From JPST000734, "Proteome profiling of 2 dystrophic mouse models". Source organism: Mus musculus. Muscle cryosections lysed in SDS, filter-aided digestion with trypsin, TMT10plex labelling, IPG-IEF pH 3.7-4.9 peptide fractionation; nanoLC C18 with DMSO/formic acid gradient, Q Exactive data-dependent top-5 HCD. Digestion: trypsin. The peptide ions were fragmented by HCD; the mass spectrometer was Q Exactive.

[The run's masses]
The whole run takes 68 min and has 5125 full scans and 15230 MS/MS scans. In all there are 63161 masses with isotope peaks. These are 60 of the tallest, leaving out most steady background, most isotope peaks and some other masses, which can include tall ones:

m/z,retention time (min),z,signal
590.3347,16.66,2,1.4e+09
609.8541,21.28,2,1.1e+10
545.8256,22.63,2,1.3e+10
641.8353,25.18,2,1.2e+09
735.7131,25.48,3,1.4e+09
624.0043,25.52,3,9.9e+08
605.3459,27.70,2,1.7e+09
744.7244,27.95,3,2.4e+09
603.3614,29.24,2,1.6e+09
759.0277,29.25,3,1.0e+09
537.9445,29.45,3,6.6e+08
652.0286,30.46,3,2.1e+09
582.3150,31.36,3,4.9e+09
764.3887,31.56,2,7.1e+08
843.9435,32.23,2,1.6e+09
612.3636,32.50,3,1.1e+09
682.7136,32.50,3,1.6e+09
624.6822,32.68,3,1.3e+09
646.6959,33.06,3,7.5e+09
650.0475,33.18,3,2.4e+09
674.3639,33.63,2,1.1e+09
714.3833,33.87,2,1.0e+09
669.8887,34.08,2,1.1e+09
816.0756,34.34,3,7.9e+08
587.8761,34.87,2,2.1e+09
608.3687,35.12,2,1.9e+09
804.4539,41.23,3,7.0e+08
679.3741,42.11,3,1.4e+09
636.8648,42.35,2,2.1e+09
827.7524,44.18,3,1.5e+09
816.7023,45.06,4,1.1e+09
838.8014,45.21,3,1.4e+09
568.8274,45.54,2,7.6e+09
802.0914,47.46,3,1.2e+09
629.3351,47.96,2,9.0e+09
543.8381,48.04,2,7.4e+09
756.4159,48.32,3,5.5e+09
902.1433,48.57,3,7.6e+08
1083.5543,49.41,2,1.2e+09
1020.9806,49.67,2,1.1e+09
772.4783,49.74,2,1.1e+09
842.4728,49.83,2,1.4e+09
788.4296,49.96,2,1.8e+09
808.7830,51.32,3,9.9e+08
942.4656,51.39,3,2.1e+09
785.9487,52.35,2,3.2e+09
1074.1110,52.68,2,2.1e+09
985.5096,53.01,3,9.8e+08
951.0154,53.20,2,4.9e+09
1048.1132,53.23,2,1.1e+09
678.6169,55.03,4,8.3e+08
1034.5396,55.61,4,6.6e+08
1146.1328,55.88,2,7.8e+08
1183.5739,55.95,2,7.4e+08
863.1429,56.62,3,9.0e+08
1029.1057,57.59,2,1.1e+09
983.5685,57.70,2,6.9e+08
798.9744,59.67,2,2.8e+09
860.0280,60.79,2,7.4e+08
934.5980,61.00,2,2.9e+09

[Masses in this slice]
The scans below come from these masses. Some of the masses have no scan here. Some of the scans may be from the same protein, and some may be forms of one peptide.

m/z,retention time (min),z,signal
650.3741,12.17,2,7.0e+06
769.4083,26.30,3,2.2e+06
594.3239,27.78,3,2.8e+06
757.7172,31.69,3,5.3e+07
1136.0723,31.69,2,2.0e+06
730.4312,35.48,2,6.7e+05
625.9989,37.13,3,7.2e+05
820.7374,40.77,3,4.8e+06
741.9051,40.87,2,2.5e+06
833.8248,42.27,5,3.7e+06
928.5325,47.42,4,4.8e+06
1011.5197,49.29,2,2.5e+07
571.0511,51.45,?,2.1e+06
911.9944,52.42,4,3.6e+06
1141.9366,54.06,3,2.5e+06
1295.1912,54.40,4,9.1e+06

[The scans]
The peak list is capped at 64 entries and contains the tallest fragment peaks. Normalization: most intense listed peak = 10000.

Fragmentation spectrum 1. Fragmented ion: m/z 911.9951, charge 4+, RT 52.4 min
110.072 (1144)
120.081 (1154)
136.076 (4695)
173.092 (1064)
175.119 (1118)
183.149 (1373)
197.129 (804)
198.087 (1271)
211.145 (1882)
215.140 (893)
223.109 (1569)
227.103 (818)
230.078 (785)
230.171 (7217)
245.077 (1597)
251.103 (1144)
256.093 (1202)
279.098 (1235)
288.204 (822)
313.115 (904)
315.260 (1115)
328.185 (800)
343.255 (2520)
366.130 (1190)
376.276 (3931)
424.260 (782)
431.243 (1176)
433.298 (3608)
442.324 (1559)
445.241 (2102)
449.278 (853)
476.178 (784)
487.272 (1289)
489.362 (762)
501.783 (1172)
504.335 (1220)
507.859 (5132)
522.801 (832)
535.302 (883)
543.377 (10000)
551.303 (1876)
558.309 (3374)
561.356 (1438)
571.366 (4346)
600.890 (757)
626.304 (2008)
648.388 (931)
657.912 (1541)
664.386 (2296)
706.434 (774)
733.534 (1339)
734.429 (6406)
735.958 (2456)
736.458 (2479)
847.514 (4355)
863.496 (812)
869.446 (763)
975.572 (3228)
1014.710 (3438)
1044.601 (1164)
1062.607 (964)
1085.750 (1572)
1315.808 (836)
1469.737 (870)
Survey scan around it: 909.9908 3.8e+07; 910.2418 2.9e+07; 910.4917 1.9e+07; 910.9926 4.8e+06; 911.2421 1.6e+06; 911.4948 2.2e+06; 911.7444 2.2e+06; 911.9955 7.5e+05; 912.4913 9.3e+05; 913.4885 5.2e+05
Candidate: [TMT6plex]-IVEYLQSYDEITAM[Oxidation]TGDGVNDAPALK[TMT6plex]K[TMT6plex], 99%
From: Sarcoplasmic/endoplasmic reticulum calcium ATPase 1 (Atp2a1, Q8R429)
Matched peaks:
* 136.076 = immonium Y
* 173.092 = int. TA
* 197.129 = int. IT-H2O
* 215.140 = int. IT
* 223.109 = int. SY-CO
* 230.078 = int. ND
* 230.171 = cleaved tag
* 245.077 = int. DE
* 251.103 = int. SY
* 279.098 = int. YD
* 315.260 = a1
* 343.255 = b1
* 366.130 = int. SYD
* 376.276 = y1
* 442.324 = b2
* 507.859 = y5²⁺
* 543.377 = y6²⁺
* 571.366 = b3
* 600.890 = y7²⁺
* 657.912 = y8²⁺
* 706.434 = a4
* 733.534 = y2
* 734.429 = b4
* 735.958 = y10²⁺
* 736.458 = y10²⁺+i
* 847.514 = b5
* 863.496 = y13-H2O²⁺
* 975.572 = b6
* 1014.710 = y5
* 1044.601 = b7-H2O
* 1062.607 = b7
* 1085.750 = y6
* 1469.737 = b10

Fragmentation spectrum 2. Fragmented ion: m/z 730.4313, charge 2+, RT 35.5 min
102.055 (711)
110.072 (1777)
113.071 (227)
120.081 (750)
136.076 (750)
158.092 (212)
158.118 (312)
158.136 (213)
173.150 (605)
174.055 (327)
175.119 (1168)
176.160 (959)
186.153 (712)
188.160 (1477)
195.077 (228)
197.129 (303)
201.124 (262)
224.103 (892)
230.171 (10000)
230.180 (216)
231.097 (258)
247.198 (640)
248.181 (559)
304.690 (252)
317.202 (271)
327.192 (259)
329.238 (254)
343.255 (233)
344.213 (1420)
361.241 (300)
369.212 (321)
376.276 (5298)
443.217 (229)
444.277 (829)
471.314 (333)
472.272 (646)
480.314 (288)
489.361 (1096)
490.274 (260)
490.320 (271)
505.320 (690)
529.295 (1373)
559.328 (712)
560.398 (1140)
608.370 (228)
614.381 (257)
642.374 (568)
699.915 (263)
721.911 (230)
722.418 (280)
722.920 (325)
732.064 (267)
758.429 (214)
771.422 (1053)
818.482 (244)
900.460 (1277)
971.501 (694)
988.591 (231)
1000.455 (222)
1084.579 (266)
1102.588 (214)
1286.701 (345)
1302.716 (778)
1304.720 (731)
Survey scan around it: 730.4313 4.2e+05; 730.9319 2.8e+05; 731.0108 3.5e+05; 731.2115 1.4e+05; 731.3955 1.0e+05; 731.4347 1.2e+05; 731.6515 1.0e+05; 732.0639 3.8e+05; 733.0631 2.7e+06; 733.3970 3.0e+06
Candidate: [TMT6plex]-NQGIEEALK[TMT6plex], 99%
From: Vinculin (Vcl, Q64727)
Matched peaks:
* 102.055 = immonium E
* 230.171 = cleaved tag
* 344.213 = b1
* 376.276 = y1
* 443.217 = int. IEEA
* 444.277 = a2
* 472.272 = b2
* 489.361 = y2
* 529.295 = b3
* 560.398 = y3
* 614.381 = a4
* 642.374 = b4
* 721.911 = precursor-NH3²⁺
* 722.418 = precursor-NH3²⁺+i
* 722.920 = precursor-NH3²⁺+2i
* 771.422 = b5
* 818.482 = y5
* 900.460 = b6
* 971.501 = b7
* 988.591 = y7
* 1084.579 = b8

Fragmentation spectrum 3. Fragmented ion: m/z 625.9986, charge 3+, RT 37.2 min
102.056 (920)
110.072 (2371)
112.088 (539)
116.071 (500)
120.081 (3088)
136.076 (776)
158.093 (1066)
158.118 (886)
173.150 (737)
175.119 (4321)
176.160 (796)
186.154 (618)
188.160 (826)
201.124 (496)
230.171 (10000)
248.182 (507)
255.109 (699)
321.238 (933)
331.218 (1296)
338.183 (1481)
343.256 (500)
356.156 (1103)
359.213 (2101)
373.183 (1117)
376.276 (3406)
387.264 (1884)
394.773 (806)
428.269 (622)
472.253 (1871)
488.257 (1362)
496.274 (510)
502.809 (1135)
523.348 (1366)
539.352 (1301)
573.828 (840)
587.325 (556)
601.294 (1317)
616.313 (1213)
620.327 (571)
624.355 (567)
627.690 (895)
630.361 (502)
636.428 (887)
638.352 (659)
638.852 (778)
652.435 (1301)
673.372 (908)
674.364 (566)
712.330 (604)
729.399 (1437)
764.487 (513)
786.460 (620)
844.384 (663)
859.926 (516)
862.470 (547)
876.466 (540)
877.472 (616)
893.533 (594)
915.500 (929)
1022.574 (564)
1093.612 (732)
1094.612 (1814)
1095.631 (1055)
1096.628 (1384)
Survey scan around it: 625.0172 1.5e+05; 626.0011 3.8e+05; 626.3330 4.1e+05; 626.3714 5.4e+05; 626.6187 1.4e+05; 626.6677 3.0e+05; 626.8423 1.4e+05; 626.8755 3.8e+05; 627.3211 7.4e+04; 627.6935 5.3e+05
Candidate: [TMT6plex]-RIGIFSENEEVTD[Dehydrated]R, 40%
From: Sarcoplasmic/endoplasmic reticulum calcium ATPase 1 (Atp2a1, Q8R429), if the peptide is right
Matched peaks:
* 102.056 = immonium E
* 112.088 = immonium R-NH3
* 120.081 = immonium F
* 158.093 = y1-NH3
* 175.119 = y1
* 230.171 = cleaved tag
* 255.109 = y2-NH3
* 356.156 = y3-NH3
* 373.183 = y3
* 472.253 = y4
* 539.352 = b3-NH3
* 573.828 = b8²⁺
* 601.294 = y5
* 620.327 = precursor-NH3³⁺
* 638.352 = b9²⁺
* 638.852 = b9²⁺+i
* 652.435 = b4-NH3
* 712.330 = y6-H2O
* 844.384 = y7

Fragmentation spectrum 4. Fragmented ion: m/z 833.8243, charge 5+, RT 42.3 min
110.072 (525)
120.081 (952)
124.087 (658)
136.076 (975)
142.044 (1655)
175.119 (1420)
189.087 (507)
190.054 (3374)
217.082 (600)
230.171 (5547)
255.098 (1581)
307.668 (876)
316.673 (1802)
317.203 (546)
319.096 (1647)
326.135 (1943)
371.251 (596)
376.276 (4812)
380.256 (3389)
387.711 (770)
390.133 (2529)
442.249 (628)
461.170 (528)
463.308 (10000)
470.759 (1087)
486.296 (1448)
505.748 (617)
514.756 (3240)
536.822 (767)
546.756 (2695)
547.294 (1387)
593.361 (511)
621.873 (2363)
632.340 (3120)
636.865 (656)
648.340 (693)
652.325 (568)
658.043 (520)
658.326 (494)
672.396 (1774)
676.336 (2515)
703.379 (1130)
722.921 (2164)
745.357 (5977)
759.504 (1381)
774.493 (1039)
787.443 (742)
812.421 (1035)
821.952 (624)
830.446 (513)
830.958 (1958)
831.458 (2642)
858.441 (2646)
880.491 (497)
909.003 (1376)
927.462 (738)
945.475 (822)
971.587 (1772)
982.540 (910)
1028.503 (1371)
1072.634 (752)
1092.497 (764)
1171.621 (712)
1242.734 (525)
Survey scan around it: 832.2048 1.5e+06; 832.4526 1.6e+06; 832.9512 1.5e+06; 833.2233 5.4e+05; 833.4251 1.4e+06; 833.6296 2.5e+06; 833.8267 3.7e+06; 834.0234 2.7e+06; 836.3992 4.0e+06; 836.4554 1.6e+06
Candidate: [TMT6plex]-M[Oxidation]EAAHSK[TMT6plex]STEEC[Carbamidomethyl]LSYFGVSETTGLTPDQVK[TMT6plex]R with an M+3 precursor, 55% / [TMT6plex]-MEAAH[Oxidation]SK[TMT6plex]STEEC[Carbamidomethyl]LSYFGVSETTGLTPDQVK[TMT6plex]R with an M+3 precursor, 35%
Same sequence; the site is what is uncertain.
From: Sarcoplasmic/endoplasmic reticulum calcium ATPase 1 (Atp2a1, Q8R429)
Matched peaks, assuming the first:
* 110.072 = immonium H
* 120.081 = immonium F
* 136.076 = immonium Y
* 175.119 = y1
* 230.171 = cleaved tag
* 380.256 = y4²⁺
* 442.249 = b2-CH4SO
* 486.296 = y6²⁺
* 536.822 = y7²⁺
* 593.361 = y8²⁺
* 621.873 = y9²⁺
* 672.396 = y10²⁺
* 722.921 = y11²⁺
* 759.504 = y4
* 787.443 = y12²⁺
* 821.952 = y13-H2O²⁺
* 830.958 = y13²⁺
* 831.458 = y13²⁺+i
* 880.491 = y14²⁺
* 909.003 = y15²⁺
* 971.587 = y6
* 982.540 = y16²⁺
* 1072.634 = y7
* 1242.734 = y9

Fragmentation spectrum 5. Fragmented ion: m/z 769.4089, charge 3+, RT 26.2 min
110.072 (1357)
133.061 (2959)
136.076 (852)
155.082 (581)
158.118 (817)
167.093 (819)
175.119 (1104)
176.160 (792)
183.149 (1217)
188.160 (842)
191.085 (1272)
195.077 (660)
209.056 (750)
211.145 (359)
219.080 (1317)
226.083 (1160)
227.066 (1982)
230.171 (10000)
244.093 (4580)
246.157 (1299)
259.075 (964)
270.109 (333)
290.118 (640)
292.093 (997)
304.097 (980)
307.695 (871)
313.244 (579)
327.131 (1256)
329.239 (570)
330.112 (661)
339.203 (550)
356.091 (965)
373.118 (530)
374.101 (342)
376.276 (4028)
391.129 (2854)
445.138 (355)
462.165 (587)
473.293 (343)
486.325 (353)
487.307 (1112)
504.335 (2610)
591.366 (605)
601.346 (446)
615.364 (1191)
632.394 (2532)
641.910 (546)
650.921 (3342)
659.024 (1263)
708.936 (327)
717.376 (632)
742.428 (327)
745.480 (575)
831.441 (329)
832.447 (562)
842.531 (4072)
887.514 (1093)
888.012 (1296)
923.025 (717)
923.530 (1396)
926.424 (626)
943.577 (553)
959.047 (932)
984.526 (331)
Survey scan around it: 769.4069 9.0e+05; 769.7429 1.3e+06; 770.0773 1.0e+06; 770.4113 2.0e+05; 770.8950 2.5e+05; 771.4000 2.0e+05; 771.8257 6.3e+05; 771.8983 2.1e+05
Candidate: DQM[Oxidation]AATEQDK[TMT6plex]TPLQQK[TMT6plex], 99%
From: Sarcoplasmic/endoplasmic reticulum calcium ATPase 1 (Atp2a1, Q8R429)
Matched peaks:
* 183.149 = int. PL-CO
* 191.085 = int. M[Oxidation]A-CO
* 211.145 = int. PL
* 219.080 = int. M[Oxidation]A
* 226.083 = b2-H2O
* 227.066 = b2-NH3
* 230.171 = cleaved tag
* 244.093 = b2
* 290.118 = int. M[Oxidation]AA
* 327.131 = b3-CH4SO
* 339.203 = int. PLQ
* 373.118 = b3-H2O
* 374.101 = b3-NH3
* 376.276 = y1
* 391.129 = b3
* 445.138 = b4-NH3
* 462.165 = b4
* 473.293 = int. DK[TMT6plex]
* 486.325 = y2-H2O
* 487.307 = y2-NH3
* 504.335 = y2
* 615.364 = y3-NH3
* 632.394 = y3
* 641.910 = y7-H2O²⁺
* 650.921 = y7²⁺
* 745.480 = y4
* 842.531 = y5
* 887.514 = y11²⁺
* 888.012 = y11²⁺+i
* 923.025 = y12²⁺
* 923.530 = y12²⁺+i
* 943.577 = y6

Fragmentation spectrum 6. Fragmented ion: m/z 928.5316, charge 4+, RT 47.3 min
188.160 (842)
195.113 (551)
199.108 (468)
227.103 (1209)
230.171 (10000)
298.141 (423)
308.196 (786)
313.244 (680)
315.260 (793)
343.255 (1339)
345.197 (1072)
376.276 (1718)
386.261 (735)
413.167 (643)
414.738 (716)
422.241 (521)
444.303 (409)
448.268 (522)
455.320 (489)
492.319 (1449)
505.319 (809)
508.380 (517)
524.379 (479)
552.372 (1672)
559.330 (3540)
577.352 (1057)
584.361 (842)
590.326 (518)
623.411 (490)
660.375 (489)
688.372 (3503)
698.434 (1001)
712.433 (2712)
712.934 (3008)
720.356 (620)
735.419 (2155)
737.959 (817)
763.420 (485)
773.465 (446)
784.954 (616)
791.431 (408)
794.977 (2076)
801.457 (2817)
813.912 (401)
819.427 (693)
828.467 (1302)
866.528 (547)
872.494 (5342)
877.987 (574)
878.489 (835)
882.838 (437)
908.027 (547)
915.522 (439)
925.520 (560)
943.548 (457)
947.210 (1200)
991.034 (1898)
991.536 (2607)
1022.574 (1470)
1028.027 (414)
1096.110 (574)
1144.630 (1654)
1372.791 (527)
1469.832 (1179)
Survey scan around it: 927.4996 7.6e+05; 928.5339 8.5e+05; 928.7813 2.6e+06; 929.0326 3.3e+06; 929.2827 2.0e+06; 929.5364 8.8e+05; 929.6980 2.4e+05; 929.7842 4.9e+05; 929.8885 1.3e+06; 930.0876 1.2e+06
Candidate: [TMT6plex]-LTDELAPPK[TMT6plex]PPLPEGEVPPPRPPPPEEK[TMT6plex], 99%
From: Vinculin (Vcl, Q64727)
Matched peaks:
* 195.113 = int. PP
* 199.108 = int. PE-CO
* 227.103 = int. PE
* 230.171 = cleaved tag
* 308.196 = int. PPL
* 315.260 = a1
* 343.255 = b1
* 376.276 = y1
* 413.167 = int. PEGE
* 414.738 = y5²⁺
* 444.303 = b2
* 448.268 = int. PPPR
* 455.320 = int. PK[TMT6plex]
* 505.319 = y2
* 552.372 = int. PPK[TMT6plex]
* 559.330 = b3
* 623.411 = int. APPK[TMT6plex]
* 660.375 = a4
* 688.372 = b4
* 712.433 = b9²⁺
* 712.934 = b9²⁺+i
* 735.419 = y11²⁺
* 763.420 = y19³⁺
* 773.465 = a5
* 784.954 = y12²⁺
* 801.457 = b5
* 828.467 = y5
* 872.494 = b6
* 877.987 = y14²⁺
* 878.489 = y14²⁺+i
* 925.520 = y6
* 947.210 = y22³⁺
* 991.034 = y16²⁺
* 991.536 = y16²⁺+i
* 1022.574 = y7
* 1096.110 = y18²⁺
* 1144.630 = y19²⁺
* 1372.791 = y10
* 1469.832 = y11

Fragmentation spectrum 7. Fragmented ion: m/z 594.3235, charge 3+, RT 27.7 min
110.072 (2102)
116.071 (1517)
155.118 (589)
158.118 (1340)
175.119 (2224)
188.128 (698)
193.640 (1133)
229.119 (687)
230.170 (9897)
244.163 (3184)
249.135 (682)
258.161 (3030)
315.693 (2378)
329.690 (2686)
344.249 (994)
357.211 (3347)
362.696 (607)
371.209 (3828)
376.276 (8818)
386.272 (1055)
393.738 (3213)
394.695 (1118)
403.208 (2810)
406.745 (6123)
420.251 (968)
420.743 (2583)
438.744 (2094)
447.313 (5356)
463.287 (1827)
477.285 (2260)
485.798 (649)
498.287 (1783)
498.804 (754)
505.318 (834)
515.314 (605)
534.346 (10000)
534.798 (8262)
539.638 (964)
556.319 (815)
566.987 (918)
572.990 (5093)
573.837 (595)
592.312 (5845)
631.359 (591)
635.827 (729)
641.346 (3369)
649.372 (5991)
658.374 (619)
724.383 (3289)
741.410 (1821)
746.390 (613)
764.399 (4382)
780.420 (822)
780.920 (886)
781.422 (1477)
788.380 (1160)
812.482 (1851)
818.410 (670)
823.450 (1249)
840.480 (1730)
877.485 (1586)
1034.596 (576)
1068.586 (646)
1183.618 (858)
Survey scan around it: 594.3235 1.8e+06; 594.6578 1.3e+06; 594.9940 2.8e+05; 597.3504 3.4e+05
Candidate: [TMT6plex]-REE[Methyl]M[Oxidation]VLDDSAK[TMT6plex], 90%
From: Sarcoplasmic/endoplasmic reticulum calcium ATPase 1 (Atp2a1, Q8R429)
Matched peaks:
* 193.640 = b1²⁺
* 230.170 = cleaved tag
* 258.161 = b2²⁺
* 329.690 = b3²⁺
* 376.276 = y1
* 386.272 = b1
* 394.695 = b4-NH3²⁺
* 403.208 = b4²⁺
* 447.313 = y2
* 498.287 = b2-NH3
* 515.314 = b2
* 534.346 = y3
* 572.990 = precursor-CH4SO³⁺
* 631.359 = y4-H2O
* 641.346 = b3-NH3
* 649.372 = y4
* 658.374 = b3
* 741.410 = b4-CH4SO
* 746.390 = y5-H2O
* 764.399 = y5
* 788.380 = b4-NH3
* 840.480 = b5-CH4SO
* 877.485 = y6
* 1068.586 = b7-CH4SO
* 1183.618 = b8-CH4SO

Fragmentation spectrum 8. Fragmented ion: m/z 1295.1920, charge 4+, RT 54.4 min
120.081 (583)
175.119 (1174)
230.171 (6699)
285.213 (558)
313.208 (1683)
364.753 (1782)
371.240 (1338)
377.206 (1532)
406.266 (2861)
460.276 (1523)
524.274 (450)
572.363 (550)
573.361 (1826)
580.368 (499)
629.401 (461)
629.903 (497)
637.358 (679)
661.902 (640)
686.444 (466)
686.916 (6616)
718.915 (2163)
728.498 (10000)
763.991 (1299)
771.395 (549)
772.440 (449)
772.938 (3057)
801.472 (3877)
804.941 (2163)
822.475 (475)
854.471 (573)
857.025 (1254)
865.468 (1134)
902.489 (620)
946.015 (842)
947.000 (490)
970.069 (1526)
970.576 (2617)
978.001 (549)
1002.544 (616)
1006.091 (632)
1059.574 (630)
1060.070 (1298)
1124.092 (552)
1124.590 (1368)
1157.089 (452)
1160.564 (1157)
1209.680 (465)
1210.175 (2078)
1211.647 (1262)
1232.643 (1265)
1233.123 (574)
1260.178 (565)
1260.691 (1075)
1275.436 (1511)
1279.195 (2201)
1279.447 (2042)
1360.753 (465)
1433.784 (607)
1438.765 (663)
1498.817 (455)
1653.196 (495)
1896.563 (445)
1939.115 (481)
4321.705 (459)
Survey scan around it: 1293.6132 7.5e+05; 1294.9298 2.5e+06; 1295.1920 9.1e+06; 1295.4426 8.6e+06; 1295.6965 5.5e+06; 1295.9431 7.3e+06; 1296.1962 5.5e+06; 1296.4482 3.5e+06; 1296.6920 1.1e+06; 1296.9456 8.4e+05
Candidate: [TMT6plex]-M[Oxidation]FIIDK[TMT6plex]VDGDVC[Carbamidomethyl]SLNEFSITGSTYAPEGEVLK[TMT6plex]NDK[TMT6plex]PVR with an M+1 precursor, 85%
From: Sarcoplasmic/endoplasmic reticulum calcium ATPase 1 (Atp2a1, Q8R429)
Matched peaks:
* 120.081 = immonium F
* 175.119 = y1
* 230.171 = cleaved tag
* 364.753 = y4²⁺
* 371.240 = y3
* 377.206 = b1
* 460.276 = b2-CH4SO
* 524.274 = b2
* 572.363 = int. DK[TMT6plex]V
* 573.361 = b3-CH4SO
* 637.358 = b3
* 686.444 = b4-CH4SO
* 718.915 = b8²⁺
* 728.498 = y4
* 763.991 = y9²⁺
* 801.472 = b5-CH4SO
* 804.941 = b10²⁺
* 854.471 = b11²⁺
* 857.025 = y11²⁺
* 865.468 = b5
* 970.069 = y13²⁺
* 970.576 = y13²⁺+i
* 978.001 = b13²⁺
* 1209.680 = y18²⁺
* 1210.175 = y18²⁺+i
* 1433.784 = y22²⁺
* 1939.115 = y13

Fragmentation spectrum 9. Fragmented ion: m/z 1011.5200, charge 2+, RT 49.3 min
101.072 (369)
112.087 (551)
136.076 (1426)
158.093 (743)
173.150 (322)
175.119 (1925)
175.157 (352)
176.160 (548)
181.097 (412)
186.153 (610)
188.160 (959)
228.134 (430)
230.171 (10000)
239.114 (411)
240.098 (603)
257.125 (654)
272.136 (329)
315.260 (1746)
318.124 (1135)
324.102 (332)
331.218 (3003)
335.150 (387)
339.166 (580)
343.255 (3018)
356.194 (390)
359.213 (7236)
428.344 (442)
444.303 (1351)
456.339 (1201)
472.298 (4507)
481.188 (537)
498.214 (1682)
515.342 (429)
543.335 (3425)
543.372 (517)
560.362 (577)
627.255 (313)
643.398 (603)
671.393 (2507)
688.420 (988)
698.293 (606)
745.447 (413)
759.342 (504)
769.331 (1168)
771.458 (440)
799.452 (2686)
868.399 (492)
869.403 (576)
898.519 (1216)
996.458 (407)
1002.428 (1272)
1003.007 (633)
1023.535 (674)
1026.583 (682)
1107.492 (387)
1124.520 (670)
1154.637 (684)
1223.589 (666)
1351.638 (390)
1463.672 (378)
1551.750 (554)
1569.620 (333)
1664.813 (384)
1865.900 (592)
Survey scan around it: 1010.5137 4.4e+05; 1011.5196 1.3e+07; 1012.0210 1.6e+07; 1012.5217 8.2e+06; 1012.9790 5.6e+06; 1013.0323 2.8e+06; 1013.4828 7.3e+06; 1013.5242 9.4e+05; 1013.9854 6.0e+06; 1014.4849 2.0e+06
Candidate: [TMT6plex]-ELAQQVQQVAAEYC[Carbamidomethyl]R, 99%
From: Probable ATP-dependent RNA helicase DDX5 (Ddx5, Q61656)
Matched peaks:
* 101.072 = immonium Q
* 112.087 = immonium R-NH3
* 136.076 = immonium Y
* 158.093 = y1-NH3
* 175.119 = y1
* 228.134 = int. QV
* 230.171 = cleaved tag
* 257.125 = int. QQ
* 318.124 = y2-NH3
* 324.102 = int. YC[Carbamidomethyl]
* 331.218 = a1
* 335.150 = y2
* 356.194 = int. QQV
* 359.213 = b1
* 444.303 = a2
* 472.298 = b2
* 481.188 = y3-NH3
* 498.214 = y3
* 515.342 = a3
* 543.335 = b3
* 627.255 = y4
* 643.398 = a4
* 671.393 = b4
* 698.293 = y5
* 769.331 = y6
* 771.458 = a5
* 799.452 = b5
* 868.399 = y7
* 898.519 = b6
* 996.458 = y8
* 1003.007 = precursor-NH3²⁺
* 1026.583 = b7
* 1107.492 = y9-NH3
* 1124.520 = y9
* 1154.637 = b8
* 1223.589 = y10
* 1351.638 = y11

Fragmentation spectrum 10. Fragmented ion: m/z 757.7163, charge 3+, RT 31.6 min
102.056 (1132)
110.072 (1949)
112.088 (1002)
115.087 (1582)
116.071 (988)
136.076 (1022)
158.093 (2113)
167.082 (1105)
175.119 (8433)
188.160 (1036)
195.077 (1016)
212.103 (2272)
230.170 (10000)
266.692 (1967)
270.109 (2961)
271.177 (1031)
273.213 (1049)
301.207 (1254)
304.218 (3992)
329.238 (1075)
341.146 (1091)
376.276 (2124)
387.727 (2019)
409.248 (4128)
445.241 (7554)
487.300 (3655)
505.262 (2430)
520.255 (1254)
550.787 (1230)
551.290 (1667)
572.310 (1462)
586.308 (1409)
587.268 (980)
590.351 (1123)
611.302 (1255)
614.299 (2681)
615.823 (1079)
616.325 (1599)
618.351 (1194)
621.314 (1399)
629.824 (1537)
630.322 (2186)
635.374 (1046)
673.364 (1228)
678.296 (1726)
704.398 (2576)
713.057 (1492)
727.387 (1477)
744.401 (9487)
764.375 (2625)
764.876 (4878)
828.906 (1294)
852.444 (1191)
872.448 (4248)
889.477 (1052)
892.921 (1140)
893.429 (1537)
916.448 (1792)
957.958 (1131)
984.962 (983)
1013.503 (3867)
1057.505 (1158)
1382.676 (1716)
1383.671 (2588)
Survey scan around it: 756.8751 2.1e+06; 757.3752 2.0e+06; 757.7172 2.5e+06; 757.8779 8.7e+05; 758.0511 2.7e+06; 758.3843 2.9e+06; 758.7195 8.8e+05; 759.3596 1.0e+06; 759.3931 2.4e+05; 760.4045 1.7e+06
Candidate: [TMT6plex]-GW[Dioxidation]LRDPNASPGDAGEQAIR, 90%
From: Vinculin (Vcl, Q64727)
Matched peaks:
* 102.056 = immonium E
* 112.088 = immonium R-NH3
* 158.093 = y1-NH3
* 175.119 = y1
* 212.103 = int. PN
* 230.170 = cleaved tag
* 270.109 = int. PGD
* 271.177 = y2-NH3
* 341.146 = int. PGDA
* 387.727 = b4²⁺
* 445.241 = b5²⁺
* 487.300 = y4
* 505.262 = b2
* 550.787 = b7²⁺
* 551.290 = b7²⁺+i
* 586.308 = b8²⁺
* 590.351 = a3
* 618.351 = b3
* 621.314 = b9-NH3²⁺
* 629.824 = b9²⁺
* 630.322 = b9²⁺+i
* 673.364 = y6
* 744.401 = y7
* 764.375 = b12²⁺
* 872.448 = b5-NH3
* 889.477 = b5
* 892.921 = b15²⁺
* 893.429 = b15²⁺+i
* 916.448 = y9
* 1013.503 = y10
* 1382.676 = y14
* 1383.671 = y14+i

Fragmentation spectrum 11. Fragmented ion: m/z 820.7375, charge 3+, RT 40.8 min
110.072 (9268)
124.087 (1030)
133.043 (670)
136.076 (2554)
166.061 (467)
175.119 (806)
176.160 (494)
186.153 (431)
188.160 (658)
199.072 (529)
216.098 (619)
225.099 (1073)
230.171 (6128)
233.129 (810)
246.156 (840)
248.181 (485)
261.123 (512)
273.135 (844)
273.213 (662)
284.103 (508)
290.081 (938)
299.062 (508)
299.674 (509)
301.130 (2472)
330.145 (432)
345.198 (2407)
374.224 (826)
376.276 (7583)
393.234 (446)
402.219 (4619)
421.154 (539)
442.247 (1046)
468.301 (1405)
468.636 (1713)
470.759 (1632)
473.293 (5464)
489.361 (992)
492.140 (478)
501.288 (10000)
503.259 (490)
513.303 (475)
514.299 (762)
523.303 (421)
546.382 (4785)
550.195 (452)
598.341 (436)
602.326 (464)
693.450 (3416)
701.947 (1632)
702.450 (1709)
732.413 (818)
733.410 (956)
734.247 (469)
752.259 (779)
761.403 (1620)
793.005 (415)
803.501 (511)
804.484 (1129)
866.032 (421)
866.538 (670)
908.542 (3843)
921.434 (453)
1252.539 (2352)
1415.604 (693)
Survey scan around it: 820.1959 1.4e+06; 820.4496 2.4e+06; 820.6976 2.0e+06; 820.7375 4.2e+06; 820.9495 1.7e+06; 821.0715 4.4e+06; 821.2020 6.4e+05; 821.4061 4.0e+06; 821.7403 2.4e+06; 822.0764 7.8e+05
Candidate: [TMT6plex]-DGVPYC[Carbamidomethyl]ESDYHSQFGIK[TMT6plex], 99%
From: Actin-binding LIM protein 3 (Ablim3, Q69ZX8)
Matched peaks:
* 110.072 = immonium H
* 133.043 = immonium C(cam)
* 136.076 = immonium Y
* 216.098 = int. SQ
* 225.099 = int. HS
* 230.171 = cleaved tag
* 233.129 = int. PY-CO
* 261.123 = int. PY
* 273.135 = int. YH-CO
* 290.081 = int. C[Carbamidomethyl]E
* 301.130 = int. YH
* 345.198 = b1
* 374.224 = a2
* 376.276 = y1
* 402.219 = b2
* 421.154 = int. PYC[Carbamidomethyl]
* 473.293 = a3
* 489.361 = y2
* 492.140 = int. C[Carbamidomethyl]ESD
* 501.288 = b3
* 514.299 = y7-H2O²⁺
* 523.303 = y7²⁺
* 546.382 = y3
* 550.195 = int. PYC[Carbamidomethyl]E
* 598.341 = b4
* 693.450 = y4
* 733.410 = a5
* 752.259 = int. PYC[Carbamidomethyl]ESD
* 761.403 = b5
* 804.484 = y5-NH3
* 908.542 = y6
* 921.434 = b6
* 1252.539 = b9
* 1415.604 = b10

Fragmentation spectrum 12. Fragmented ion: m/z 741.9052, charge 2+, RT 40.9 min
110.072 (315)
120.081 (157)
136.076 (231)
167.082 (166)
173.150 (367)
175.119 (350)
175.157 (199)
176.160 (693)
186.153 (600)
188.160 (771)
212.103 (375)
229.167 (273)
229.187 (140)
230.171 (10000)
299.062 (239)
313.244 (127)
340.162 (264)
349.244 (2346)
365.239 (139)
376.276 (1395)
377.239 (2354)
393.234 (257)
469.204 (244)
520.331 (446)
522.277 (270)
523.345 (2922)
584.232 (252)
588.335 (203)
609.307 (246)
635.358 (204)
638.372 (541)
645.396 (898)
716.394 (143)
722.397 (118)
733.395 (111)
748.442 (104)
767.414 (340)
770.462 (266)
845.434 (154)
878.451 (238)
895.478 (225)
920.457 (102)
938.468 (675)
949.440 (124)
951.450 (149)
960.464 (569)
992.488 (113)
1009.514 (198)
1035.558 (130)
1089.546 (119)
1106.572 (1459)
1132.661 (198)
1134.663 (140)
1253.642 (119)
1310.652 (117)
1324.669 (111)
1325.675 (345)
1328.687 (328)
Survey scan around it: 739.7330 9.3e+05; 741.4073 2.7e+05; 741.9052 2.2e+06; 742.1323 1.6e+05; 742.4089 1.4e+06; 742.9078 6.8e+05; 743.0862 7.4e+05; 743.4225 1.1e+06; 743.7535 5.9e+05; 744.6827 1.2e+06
Candidate: [TMT6plex]-FPNQEDFK[TMT6plex], 99%
From: 2-methoxy-6-polyprenyl-1,4-benzoquinol methylase, mitochondrial (Coq5, Q9CXI0)
Matched peaks:
* 120.081 = immonium F
* 230.171 = cleaved tag
* 340.162 = int. PNQ
* 349.244 = a1
* 376.276 = y1
* 377.239 = b1
* 469.204 = int. PNQE
* 523.345 = y2
* 584.232 = int. PNQED
* 588.335 = b3
* 638.372 = y3
* 716.394 = b4
* 733.395 = precursor-NH3²⁺
* 767.414 = y4
* 845.434 = b5
* 878.451 = y5-NH3
* 895.478 = y5
* 960.464 = b6
* 992.488 = y6-NH3
* 1009.514 = y6
* 1089.546 = y7-NH3
* 1106.572 = y7

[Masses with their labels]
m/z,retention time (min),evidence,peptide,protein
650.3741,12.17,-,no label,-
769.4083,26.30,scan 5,DQM[Oxidation]AATEQDK[TMT6plex]TPLQQK[TMT6plex],Atp2a1
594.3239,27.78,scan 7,[TMT6plex]-REE[Methyl]M[Oxidation]VLDDSAK[TMT6plex],Atp2a1
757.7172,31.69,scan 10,[TMT6plex]-GW[Dioxidation]LRDPNASPGDAGEQAIR,Vcl
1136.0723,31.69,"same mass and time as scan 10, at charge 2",[TMT6plex]-GW[Dioxidation]LRDPNASPGDAGEQAIR,Vcl
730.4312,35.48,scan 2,[TMT6plex]-NQGIEEALK[TMT6plex],Vcl
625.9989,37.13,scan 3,[TMT6plex]-RIGIFSENEEVTD[Dehydrated]R (only a guess),"Atp2a1, if the peptide is right"
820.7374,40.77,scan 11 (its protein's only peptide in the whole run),[TMT6plex]-DGVPYC[Carbamidomethyl]ESDYHSQFGIK[TMT6plex],Ablim3 (rests on one peptide)
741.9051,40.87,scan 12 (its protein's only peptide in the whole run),[TMT6plex]-FPNQEDFK[TMT6plex],Coq5 (rests on one peptide)
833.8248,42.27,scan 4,[TMT6plex]-M[Oxidation]EAAHSK[TMT6plex]STEEC[Carbamidomethyl]LSYFGVSETTGLTPDQVK[TMT6plex]R with an M+3 precursor (site uncertain),Atp2a1
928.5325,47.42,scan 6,[TMT6plex]-LTDELAPPK[TMT6plex]PPLPEGEVPPPRPPPPEEK[TMT6plex],Vcl
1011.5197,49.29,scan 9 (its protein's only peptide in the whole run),[TMT6plex]-ELAQQVQQVAAEYC[Carbamidomethyl]R,Ddx5 (rests on one peptide)
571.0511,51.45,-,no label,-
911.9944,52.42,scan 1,[TMT6plex]-IVEYLQSYDEITAM[Oxidation]TGDGVNDAPALK[TMT6plex]K[TMT6plex],Atp2a1
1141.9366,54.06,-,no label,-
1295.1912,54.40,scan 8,[TMT6plex]-M[Oxidation]FIIDK[TMT6plex]VDGDVC[Carbamidomethyl]SLNEFSITGSTYAPEGEVLK[TMT6plex]NDK[TMT6plex]PVR with an M+1 precursor,Atp2a1

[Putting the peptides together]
- Scans 1, 4, 5, 7 and 8: 5 peptides of Sarcoplasmic/endoplasmic reticulum calcium ATPase 1 (Atp2a1, Q8R429). These scans cover residues 1-31, 237-252, 366-403, 573-583 and 687-713 of its 994 residues. Scan 3 may belong here too.
- Scans 2, 6 and 10: 3 peptides of Vinculin (Vcl, Q64727). These scans cover residues 220-228, 282-300 and 854-881 of its 1066 residues.